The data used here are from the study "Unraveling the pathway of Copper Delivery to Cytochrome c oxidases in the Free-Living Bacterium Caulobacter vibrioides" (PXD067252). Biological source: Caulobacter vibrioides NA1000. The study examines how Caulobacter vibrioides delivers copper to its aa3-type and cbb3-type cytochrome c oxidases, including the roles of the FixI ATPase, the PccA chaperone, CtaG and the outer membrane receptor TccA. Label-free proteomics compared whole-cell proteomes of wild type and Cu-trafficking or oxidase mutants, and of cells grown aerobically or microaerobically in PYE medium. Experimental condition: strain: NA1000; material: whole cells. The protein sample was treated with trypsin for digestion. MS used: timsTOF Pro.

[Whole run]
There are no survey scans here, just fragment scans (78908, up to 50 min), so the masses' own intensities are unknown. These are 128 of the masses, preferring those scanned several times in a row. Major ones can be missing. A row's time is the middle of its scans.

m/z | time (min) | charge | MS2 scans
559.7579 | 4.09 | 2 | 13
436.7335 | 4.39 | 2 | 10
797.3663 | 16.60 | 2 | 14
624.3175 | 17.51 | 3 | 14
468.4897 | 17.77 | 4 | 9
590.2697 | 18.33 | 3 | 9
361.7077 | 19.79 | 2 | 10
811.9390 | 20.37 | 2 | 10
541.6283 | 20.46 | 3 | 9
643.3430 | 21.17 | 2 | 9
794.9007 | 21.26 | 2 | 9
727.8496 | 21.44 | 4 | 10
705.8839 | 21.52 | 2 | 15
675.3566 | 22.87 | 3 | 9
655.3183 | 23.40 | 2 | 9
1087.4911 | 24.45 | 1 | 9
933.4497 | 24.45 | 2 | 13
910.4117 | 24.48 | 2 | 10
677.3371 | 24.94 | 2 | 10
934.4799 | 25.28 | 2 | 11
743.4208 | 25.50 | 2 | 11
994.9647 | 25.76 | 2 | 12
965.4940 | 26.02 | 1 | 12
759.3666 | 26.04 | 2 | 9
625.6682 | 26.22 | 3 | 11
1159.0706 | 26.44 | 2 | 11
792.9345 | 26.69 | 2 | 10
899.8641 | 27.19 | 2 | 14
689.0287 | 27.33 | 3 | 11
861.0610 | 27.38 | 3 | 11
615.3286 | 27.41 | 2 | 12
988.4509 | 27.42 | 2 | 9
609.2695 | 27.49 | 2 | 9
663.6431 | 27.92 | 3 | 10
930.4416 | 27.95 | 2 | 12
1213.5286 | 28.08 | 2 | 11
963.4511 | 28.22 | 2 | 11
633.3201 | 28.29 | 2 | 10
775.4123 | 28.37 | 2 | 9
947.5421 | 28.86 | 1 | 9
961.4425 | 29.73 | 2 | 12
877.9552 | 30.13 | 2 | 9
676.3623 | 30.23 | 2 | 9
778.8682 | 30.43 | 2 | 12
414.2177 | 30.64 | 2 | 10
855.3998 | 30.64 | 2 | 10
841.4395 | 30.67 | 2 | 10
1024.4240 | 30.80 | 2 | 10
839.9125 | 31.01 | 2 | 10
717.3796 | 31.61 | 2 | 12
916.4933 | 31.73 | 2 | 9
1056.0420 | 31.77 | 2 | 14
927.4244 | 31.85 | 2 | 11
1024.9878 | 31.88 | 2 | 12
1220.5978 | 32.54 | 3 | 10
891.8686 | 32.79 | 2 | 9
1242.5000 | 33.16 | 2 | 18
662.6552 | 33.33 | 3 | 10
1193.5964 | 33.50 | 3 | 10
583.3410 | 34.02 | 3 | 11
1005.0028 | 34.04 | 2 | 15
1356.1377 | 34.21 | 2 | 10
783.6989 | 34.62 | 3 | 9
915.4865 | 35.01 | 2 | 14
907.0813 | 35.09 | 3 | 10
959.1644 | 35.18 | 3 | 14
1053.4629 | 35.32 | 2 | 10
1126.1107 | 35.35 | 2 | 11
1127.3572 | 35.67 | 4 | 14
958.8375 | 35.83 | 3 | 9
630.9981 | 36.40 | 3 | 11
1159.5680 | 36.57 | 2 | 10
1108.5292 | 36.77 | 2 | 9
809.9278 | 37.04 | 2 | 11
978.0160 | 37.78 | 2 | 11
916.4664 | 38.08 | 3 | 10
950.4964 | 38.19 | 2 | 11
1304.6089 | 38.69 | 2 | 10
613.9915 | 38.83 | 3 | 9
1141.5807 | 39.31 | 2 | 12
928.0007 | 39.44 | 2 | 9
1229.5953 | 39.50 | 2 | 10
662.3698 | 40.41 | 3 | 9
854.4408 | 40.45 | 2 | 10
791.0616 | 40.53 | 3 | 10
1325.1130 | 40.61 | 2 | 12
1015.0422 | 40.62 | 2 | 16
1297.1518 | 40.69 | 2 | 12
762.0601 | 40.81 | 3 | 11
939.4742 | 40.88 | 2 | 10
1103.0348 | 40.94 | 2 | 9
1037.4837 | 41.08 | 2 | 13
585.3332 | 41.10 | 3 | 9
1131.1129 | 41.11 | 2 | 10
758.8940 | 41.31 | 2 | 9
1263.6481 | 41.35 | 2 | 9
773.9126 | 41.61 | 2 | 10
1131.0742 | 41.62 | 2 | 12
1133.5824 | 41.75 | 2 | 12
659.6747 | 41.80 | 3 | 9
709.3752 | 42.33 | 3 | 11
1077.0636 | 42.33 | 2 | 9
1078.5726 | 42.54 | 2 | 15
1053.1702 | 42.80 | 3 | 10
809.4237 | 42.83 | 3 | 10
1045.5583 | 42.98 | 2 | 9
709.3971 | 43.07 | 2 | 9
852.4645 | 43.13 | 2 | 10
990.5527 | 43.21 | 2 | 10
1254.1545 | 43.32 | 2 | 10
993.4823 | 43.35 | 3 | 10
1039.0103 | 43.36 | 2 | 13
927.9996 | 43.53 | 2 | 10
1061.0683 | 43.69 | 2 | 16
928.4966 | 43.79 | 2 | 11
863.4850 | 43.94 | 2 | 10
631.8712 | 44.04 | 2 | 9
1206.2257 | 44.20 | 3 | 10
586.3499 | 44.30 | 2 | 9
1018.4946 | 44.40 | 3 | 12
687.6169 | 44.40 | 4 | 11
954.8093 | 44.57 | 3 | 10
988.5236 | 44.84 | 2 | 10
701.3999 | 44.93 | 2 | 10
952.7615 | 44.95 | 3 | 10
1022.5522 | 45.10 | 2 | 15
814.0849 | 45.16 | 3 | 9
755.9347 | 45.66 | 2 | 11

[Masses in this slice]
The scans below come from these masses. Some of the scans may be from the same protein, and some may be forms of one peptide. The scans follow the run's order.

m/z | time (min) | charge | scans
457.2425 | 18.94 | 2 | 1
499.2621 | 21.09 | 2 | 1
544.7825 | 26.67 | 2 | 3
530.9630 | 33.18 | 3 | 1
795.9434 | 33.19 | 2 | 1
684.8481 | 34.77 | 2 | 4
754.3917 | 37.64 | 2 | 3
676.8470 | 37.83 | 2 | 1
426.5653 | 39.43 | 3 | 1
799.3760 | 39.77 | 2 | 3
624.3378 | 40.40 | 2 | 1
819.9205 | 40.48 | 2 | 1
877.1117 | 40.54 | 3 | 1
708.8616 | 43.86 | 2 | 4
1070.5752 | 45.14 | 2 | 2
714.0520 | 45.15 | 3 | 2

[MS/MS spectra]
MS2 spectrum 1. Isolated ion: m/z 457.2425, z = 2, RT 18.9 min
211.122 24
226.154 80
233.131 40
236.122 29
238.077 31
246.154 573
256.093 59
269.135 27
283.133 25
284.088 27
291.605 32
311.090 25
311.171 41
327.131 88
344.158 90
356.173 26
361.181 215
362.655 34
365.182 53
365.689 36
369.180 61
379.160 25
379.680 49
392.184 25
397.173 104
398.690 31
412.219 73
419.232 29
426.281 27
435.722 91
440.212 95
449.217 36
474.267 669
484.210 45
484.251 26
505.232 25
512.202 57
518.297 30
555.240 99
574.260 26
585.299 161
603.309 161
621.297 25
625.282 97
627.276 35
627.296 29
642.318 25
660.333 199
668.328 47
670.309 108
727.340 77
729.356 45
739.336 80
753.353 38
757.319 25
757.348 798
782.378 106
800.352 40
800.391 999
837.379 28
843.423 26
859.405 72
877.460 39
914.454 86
ID: LYYDLAR, 0.70
From: Uncharacterized protein (CA606_18210, A0A290MYN6), if the peptide is right
Identified fragments: y2 at 246.15, y4 at 474.27, y6 at 800.39, b3 at 440.21, b4 at 555.24, b5 at 668.33, y6-H2O at 782.38, y6-NH3(2+) at 392.18, a3 at 412.22, int YY at 327.13

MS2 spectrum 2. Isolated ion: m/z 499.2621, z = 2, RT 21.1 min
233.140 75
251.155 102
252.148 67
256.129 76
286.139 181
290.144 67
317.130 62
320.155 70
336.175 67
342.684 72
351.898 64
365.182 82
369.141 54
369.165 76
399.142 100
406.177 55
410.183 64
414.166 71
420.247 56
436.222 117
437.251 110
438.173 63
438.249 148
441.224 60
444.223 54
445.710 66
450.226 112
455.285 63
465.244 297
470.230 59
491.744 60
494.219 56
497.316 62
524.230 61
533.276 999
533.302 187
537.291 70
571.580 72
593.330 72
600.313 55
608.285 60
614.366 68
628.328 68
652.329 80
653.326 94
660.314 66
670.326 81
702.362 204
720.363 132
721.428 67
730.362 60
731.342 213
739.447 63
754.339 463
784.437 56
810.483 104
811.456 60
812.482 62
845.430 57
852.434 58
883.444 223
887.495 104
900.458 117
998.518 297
ID: VDLHPASMK, 0.99
From: PAS-family motility and cell cycle regulatory protein MopJ (mopJ, A0A0H3C6X2)
Identified fragments: y3 at 365.18, y4 at 436.22, y5 at 533.28, y6 at 670.33, b4 at 465.24, b7 at 720.36, y6-H2O at 652.33, b7-H2O at 702.36, a4 at 437.25, int PAS at 256.13

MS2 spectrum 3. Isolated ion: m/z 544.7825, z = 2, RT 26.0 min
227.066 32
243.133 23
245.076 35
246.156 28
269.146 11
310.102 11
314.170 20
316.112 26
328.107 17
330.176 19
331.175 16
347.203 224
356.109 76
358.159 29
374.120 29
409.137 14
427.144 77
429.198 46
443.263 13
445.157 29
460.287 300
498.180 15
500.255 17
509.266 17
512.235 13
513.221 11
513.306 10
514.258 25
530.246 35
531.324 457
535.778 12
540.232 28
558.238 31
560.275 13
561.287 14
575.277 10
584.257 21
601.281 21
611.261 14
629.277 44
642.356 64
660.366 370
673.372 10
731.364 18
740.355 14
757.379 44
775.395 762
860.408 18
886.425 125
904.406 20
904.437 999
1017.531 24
ID: ALEDEALTAR, 0.99
From: Adenine deaminase (CCNA_03284, B8H3Z4)
Identified fragments: y2 at 246.16, y3 at 347.20, y4 at 460.29, y5 at 531.32, y6 at 660.37, y7 at 775.40, y8 at 904.44, y9(2+) at 509.27, b3 at 314.17, b4 at 429.20, b5 at 558.24, b6 at 629.28, y3-NH3 at 330.18, y4-NH3 at 443.26, y6-H2O at 642.36, y7-H2O at 757.38, y8-H2O at 886.43, y9-H2O(2+) at 500.26, b5-H2O at 540.23, b6-H2O at 611.26, a5 at 530.25, a6 at 601.28, parent-H2O(2+) at 535.78, int ED-H2O at 227.07, int LE at 243.13, int ED at 245.08, int DEA at 316.11, int EDE-H2O at 356.11, int LED at 358.16, int EDE at 374.12, int EDEA at 445.16

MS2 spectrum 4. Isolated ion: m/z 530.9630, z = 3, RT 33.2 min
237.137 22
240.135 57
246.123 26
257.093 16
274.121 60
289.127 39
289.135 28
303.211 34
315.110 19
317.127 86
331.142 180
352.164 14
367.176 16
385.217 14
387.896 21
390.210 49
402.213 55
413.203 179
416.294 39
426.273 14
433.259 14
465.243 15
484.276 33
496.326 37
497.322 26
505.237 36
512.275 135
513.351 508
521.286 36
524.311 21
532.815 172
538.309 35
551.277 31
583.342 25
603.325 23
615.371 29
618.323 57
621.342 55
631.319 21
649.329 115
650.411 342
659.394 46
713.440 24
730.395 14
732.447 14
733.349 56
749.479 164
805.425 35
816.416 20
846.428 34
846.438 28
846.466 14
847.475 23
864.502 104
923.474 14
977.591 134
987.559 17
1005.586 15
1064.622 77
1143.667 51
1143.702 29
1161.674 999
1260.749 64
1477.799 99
ID: LC(+57.02)GVPSLDVHPLKR, 0.99
From: Adenine deaminase (CCNA_03284, B8H3Z4)
Identified fragments: y2 at 303.21, y3 at 416.29, y4 at 513.35, y5 at 650.41, y6 at 749.48, y7 at 864.50, y8 at 977.59, y9 at 1064.62, y9(2+) at 532.82, y10 at 1161.67, y11 at 1260.75, y12(2+) at 659.39, y13 at 1477.80, b2 at 274.12, b3 at 331.14, y4-NH3 at 496.33, y6-NH3 at 732.45, y7-NH3 at 847.48, y10-H2O at 1143.67, y13-H2O(2+) at 730.40, b9-H2O at 923.47, a2 at 246.12, int C(+57.02)GV at 317.13, int DVH at 352.16, int PSLD at 413.20, int LDVH at 465.24, int PSLDV at 512.28, int PSLDVH at 649.33
Probable second peptide in the scan: TLLDIDNTR, 2+, precursor 530.78. Ions: y3 at 390.21, y4 at 505.24, y5 at 618.32, y6 at 733.35, y7 at 846.43

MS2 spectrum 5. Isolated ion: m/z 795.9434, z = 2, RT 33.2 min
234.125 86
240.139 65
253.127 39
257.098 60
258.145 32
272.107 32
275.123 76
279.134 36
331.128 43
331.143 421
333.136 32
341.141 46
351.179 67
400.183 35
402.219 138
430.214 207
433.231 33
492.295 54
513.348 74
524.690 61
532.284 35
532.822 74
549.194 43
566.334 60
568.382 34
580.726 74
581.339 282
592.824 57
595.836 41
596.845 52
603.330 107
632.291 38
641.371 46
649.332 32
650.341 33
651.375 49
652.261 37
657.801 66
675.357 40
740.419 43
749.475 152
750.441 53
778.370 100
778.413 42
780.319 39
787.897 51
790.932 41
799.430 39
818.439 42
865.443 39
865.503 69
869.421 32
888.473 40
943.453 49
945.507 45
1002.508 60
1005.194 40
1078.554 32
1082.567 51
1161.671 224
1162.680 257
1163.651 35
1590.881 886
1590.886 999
Same neutral mass as scan 4, in a different charge state and at about the same time. Recurring here: scan 4's b3, y4, y6, y9(2+) and y10.
ID: LC(+57.02)GVPSLDVHPLKR, 0.90
From: Adenine deaminase (CCNA_03284, B8H3Z4)
Identified fragments: y4 at 513.35, y6 at 749.48, y9(2+) at 532.82, y10 at 1161.67, y10(2+) at 581.34, b3 at 331.14, b4 at 430.21, a4 at 402.22, parent at 1590.88, int PSLDVH at 649.33, y10+i at 1162.68

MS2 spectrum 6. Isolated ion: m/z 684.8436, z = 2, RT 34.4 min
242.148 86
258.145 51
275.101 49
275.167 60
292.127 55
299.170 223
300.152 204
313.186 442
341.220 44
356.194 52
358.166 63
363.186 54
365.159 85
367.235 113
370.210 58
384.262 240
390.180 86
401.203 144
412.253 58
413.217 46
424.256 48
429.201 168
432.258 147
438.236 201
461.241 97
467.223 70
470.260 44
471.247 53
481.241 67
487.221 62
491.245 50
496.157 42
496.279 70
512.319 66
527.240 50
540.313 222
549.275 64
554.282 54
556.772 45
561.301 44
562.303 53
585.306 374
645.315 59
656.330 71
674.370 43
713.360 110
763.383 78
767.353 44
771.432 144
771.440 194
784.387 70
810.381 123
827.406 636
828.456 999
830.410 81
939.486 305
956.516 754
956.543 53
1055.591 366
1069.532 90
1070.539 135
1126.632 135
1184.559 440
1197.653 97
ID: AINLASDVM(+15.99)AYGK, 0.90
From: histidine kinase (cenK, A0A0H3C509)
Identified fragments: y4 at 438.24, y10 at 1070.54, y11 at 1184.56, b3 at 299.17, b4 at 412.25, y10-NH3(2+) at 527.24, a4 at 384.26
Probable second peptide in the scan: GLAAVQGPLETGVR, 2+, precursor 684.39. Ions: b3 at 242.15, b4 at 313.19, y4 at 432.26, b6 at 540.31, y5 at 561.30, y7 at 771.43, y8 at 828.46, y9 at 956.52, y12 at 1197.65

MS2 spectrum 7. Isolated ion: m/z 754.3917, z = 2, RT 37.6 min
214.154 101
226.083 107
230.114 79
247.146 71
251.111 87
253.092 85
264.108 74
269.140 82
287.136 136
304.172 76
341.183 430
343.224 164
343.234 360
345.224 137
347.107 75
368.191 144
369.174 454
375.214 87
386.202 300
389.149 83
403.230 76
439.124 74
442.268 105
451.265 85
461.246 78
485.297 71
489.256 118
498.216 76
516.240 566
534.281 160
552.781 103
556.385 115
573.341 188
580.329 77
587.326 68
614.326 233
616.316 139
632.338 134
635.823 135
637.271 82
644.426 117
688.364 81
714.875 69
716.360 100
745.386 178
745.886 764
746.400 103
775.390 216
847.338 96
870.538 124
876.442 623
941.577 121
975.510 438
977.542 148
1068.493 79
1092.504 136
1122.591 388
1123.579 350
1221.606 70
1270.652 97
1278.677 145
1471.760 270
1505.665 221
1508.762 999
ID: QTGVFVTSDIDIGR, 0.99
From: TonB dependent receptor (CCNA_02743, A0A0H3C9W4)
Identified fragments: y3 at 345.22, y5 at 573.34, y6 at 688.36, y7 at 775.39, y8 at 876.44, y9 at 975.51, y10 at 1122.59, y12 at 1278.68, b2 at 230.11, b3 at 287.14, b4 at 386.20, b6 at 632.34, y10-H2O(2+) at 552.78, b4-H2O at 368.19, b4-NH3 at 369.17, b5-NH3 at 516.24, b6-H2O at 614.33, b7-NH3 at 716.36, parent-H2O(2+) at 745.39, parent-NH3(2+) at 745.89, int VF at 247.15

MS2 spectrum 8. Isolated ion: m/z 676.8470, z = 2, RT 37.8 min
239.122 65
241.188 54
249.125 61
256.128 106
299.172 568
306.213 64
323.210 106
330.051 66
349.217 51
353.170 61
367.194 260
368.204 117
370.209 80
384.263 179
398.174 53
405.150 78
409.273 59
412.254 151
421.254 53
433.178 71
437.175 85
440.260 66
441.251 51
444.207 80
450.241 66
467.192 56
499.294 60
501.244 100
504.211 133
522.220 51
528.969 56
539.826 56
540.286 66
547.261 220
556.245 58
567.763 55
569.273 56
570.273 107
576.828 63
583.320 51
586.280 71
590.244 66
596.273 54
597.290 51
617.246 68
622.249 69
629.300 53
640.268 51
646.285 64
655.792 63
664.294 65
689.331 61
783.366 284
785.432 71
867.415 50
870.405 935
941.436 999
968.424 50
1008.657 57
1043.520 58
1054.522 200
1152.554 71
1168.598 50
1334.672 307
Against scan 6, this peptide measures about 15.99 Da lighter. Recurring here: scan 6's b3 and b4. Moved by the same mass: that scan's y10 to 1054.52.
ID: AINLASDVMAYGK, 0.99
From: histidine kinase (cenK, A0A0H3C509)
Identified fragments: y3 at 367.19, y5 at 569.27, y7 at 783.37, y8 at 870.41, y9 at 941.44, y10 at 1054.52, b3 at 299.17, b4 at 412.25, a4 at 384.26

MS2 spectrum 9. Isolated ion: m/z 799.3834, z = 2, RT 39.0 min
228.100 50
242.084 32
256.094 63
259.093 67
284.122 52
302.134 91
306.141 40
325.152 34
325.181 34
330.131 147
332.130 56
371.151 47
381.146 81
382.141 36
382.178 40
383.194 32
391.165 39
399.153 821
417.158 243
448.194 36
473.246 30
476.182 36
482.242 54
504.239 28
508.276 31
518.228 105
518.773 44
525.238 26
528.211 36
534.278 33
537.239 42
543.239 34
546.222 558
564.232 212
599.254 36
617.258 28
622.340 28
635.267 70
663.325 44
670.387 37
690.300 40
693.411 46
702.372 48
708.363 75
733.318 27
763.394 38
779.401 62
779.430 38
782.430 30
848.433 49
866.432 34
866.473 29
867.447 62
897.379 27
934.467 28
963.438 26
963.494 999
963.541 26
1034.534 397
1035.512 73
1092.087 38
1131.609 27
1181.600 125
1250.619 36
ID: (+42.01)-TDASFAPSASAEFVR, 0.99
From: Adenine deaminase (CCNA_03284, B8H3Z4)
Identified fragments: y6 at 708.36, y7 at 779.40, y8 at 866.43, y9 at 963.49, y9(2+) at 482.24, y10 at 1034.53, y11 at 1181.60, b2 at 259.09, b3 at 330.13, b4 at 417.16, b5 at 564.23, b6 at 635.27, y8-H2O at 848.43, y9-H2O(2+) at 473.25, y12-H2O at 1250.62, b4-H2O at 399.15, b5-H2O at 546.22, b6-H2O at 617.26, a3 at 302.13, int PSASAE at 543.24

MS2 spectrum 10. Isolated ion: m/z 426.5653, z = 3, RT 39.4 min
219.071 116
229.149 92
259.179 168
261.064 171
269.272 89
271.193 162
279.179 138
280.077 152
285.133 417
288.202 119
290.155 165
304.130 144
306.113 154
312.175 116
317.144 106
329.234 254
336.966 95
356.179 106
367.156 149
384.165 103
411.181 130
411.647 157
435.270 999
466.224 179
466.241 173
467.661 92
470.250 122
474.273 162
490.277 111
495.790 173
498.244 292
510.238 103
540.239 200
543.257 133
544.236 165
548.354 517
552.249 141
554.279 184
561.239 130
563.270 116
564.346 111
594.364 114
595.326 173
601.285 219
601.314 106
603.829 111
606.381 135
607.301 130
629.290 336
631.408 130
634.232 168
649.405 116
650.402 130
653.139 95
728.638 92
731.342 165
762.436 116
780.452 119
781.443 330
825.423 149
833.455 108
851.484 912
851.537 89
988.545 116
ID: AAFHAMTLFLR, 0.99
From: Death on curing toxin protein doc (doc, A0A0H3CDD2)
Identified fragments: y2 at 288.20, y3 at 435.27, y4 at 548.35, y5 at 649.41, y6 at 780.45, y7 at 851.48, y8 at 988.55, y10(2+) at 603.83, b3 at 290.16, b5 at 498.24, b6 at 629.29, y6-H2O at 762.44, y7-H2O at 833.46, b8-H2O at 825.42, a5 at 470.25

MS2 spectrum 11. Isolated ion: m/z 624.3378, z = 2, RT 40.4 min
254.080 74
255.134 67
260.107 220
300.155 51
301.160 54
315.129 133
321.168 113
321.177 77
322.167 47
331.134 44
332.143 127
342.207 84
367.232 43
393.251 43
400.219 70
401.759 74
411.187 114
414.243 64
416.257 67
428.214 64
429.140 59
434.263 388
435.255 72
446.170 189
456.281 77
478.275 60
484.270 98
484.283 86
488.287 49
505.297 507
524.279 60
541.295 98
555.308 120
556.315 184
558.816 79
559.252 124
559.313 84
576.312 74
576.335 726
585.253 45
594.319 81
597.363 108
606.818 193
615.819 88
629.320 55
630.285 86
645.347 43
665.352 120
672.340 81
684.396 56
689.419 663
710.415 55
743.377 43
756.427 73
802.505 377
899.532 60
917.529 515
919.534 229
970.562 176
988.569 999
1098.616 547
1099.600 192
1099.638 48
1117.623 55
ID: MQADLLAALSSK, 0.99
From: histidine kinase (cenK, A0A0H3C509)
Identified fragments: y3 at 321.18, y4 at 434.26, y5 at 505.30, y6 at 576.34, y7 at 689.42, y8 at 802.51, y8(2+) at 401.76, y9 at 917.53, y10 at 988.57, y11(2+) at 558.82, b2 at 260.11, b4 at 446.17, b5 at 559.25, b6 at 672.34, b7 at 743.38, y6-NH3 at 559.31, y10-H2O at 970.56, y11-H2O at 1098.62, y11-NH3 at 1099.60, b4-NH3 at 429.14, parent-NH3(2+) at 615.82, int ADL at 300.16, int QAD at 315.13, int QADL at 428.21

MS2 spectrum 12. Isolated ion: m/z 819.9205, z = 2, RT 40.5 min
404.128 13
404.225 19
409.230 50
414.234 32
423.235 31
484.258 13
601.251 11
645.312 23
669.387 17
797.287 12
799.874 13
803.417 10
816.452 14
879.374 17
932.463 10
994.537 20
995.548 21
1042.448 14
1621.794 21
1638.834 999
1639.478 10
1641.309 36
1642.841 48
ID: KLGDC(+57.02)APVFLDFTR, 0.60
From: tRNA (guanine-N(7)-)-methyltransferase (trmB, B8GX04), if the peptide is right
Identified fragments: y3 at 423.24, y8 at 994.54, b4 at 414.23, b6 at 645.31, parent at 1638.83, y8+i at 995.55

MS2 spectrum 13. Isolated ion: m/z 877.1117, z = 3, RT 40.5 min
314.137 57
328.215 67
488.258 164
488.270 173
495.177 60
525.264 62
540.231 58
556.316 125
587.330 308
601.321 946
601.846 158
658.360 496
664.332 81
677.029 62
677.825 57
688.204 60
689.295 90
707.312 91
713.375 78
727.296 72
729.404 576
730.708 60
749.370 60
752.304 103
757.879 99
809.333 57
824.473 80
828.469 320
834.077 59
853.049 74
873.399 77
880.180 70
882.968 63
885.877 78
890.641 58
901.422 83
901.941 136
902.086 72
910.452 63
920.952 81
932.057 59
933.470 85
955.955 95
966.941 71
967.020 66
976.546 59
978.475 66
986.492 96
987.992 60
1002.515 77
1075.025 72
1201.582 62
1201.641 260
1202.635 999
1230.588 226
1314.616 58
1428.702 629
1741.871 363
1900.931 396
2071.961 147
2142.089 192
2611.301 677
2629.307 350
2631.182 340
ID: AEWGLRPAAYDPTPEFVAAVQQGR, 0.99
From: L,D-transpeptidase LdtD (ldtD, A0A0H3C6Z6)
Identified fragments: y4 at 488.26, y5 at 587.33, y6 at 658.36, y7 at 729.40, y8 at 828.47, y9(2+) at 488.27, y11 at 1201.64, y11(2+) at 601.32, y14(2+) at 757.88, y17(2+) at 910.45, b6 at 713.38, b11 at 1230.59, b12(2+) at 664.33, b13 at 1428.70, b16(2+) at 901.42, b17 at 1900.93, b18(2+) at 986.49, b20 at 2142.09, y14-NH3(2+) at 749.37, y17-NH3(2+) at 901.94, parent at 2629.31, int DPT at 314.14

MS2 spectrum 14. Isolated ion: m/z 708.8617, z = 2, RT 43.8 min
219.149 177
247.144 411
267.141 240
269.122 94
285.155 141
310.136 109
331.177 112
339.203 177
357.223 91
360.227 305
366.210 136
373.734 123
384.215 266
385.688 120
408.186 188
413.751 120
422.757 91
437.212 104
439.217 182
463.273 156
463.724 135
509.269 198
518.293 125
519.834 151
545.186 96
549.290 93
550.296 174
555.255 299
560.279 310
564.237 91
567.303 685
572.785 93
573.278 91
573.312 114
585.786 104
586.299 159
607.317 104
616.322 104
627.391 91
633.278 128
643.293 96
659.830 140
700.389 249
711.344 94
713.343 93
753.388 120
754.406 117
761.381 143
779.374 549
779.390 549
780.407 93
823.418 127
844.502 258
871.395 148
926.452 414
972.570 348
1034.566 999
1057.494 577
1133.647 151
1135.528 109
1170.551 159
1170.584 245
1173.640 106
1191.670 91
ID: VFIMFPDPWHK, 0.99
From: tRNA (guanine-N(7)-)-methyltransferase (trmB, B8GX04)
Identified fragments: y4 at 567.30, y6 at 779.39, y7 at 926.45, y7(2+) at 463.72, y8 at 1057.49, y9 at 1170.58, y9(2+) at 585.79, b2 at 247.14, b3 at 360.23, y2-NH3 at 267.14, y4-H2O at 549.29, y6-H2O at 761.38, a2 at 219.15, int PDPWH at 633.28

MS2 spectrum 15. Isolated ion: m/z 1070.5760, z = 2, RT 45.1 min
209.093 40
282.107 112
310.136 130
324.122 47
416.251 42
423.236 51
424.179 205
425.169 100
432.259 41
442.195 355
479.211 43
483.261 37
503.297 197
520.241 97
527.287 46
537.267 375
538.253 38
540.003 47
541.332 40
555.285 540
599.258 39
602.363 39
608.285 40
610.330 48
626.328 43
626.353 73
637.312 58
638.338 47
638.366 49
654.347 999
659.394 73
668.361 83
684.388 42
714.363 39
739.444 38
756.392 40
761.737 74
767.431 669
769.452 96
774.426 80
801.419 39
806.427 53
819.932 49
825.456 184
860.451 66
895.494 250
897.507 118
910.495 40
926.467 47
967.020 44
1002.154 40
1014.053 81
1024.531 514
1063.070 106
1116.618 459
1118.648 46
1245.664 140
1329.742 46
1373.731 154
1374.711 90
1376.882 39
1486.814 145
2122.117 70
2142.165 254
ID: NPETLVIGAEPFVNGVASAVR, 0.99
From: tRNA (guanine-N(7)-)-methyltransferase (trmB, B8GX04)
Identified fragments: y4 at 432.26, y5 at 503.30, y6 at 602.36, y7 at 659.39, y11 at 1116.62, y12 at 1245.66, y14 at 1373.73, y15 at 1486.81, b4 at 442.20, b5 at 555.29, b6 at 654.35, b7 at 767.43, b9 at 895.49, b10 at 1024.53, y8-NH3 at 756.39, b3-NH3 at 324.12, b4-H2O at 424.18, b4-NH3 at 425.17, b5-H2O at 537.27, b5-NH3 at 538.25, b6-NH3 at 637.31, b8-H2O at 806.43, a5 at 527.29, a6 at 626.35

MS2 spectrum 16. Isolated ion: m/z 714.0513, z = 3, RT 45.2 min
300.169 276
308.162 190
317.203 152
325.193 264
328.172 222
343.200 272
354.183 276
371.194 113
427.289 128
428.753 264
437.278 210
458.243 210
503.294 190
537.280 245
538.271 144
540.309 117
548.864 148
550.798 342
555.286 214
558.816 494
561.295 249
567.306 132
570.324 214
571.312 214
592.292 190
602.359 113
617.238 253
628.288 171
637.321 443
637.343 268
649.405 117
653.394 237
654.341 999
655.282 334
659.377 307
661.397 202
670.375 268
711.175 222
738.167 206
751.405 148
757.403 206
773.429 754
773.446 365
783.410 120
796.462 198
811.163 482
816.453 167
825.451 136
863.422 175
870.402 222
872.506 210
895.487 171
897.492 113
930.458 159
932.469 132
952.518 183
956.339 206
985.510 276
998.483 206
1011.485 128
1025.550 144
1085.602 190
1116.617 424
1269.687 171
Same neutral mass as scan 15, in a different charge state and at about the same time. Shared peaks include scan 15's b5, b6, b9, y5, y6 and y11.
ID: NPETLVIGAEPFVNGVASAVR, 0.90
From: tRNA (guanine-N(7)-)-methyltransferase (trmB, B8GX04)
Identified fragments: y5 at 503.29, y6 at 602.36, y7 at 659.38, y8 at 773.43, y9 at 872.51, y11 at 1116.62, y11(2+) at 558.82, b5 at 555.29, b6 at 654.34, b9 at 895.49, b6-NH3 at 637.32, int IGAE at 371.19, int TLVI at 427.29, int PFVN at 458.24

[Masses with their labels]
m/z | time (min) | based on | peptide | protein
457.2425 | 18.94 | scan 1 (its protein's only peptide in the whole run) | LYYDLAR (uncertain) | Uncharacterized protein (A0A290MYN6), if the peptide is right (rests on one peptide)
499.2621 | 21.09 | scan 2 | VDLHPASMK | mopJ
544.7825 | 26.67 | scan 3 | ALEDEALTAR | CCNA_03284
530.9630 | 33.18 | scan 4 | LC(+57.02)GVPSLDVHPLKR | CCNA_03284
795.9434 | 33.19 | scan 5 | LC(+57.02)GVPSLDVHPLKR | CCNA_03284
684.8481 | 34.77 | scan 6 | AINLASDVM(+15.99)AYGK | cenK
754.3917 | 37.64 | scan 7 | QTGVFVTSDIDIGR | TonB dependent receptor (A0A0H3C9W4)
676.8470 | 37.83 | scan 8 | AINLASDVMAYGK | cenK
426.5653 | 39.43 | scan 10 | AAFHAMTLFLR | doc
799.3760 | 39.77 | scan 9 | (+42.01)-TDASFAPSASAEFVR | CCNA_03284
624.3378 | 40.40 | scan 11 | MQADLLAALSSK | cenK
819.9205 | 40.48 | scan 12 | KLGDC(+57.02)APVFLDFTR (uncertain) | trmB, if the peptide is right
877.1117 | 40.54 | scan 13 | AEWGLRPAAYDPTPEFVAAVQQGR | ldtD
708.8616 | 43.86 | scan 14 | VFIMFPDPWHK | trmB
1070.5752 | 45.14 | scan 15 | NPETLVIGAEPFVNGVASAVR | trmB
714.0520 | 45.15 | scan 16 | NPETLVIGAEPFVNGVASAVR | trmB

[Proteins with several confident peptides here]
- Scans 3, 4, 5 and 9: 3 peptides of Adenine deaminase (CCNA_03284, B8H3Z4). These scans cover residues 2-16, 232-241 and 259-272 of its 344 residues.
- Scans 6, 8 and 11: 2 peptides of histidine kinase (cenK, A0A0H3C509). These scans cover residues 247-258 and 311-323 of its 501 residues.
- Scans 14, 15 and 16: 2 peptides of tRNA (guanine-N(7)-)-methyltransferase (trmB, B8GX04). These scans cover residues 75-95 and 127-137 of its 226 residues. Scan 12 may belong here too.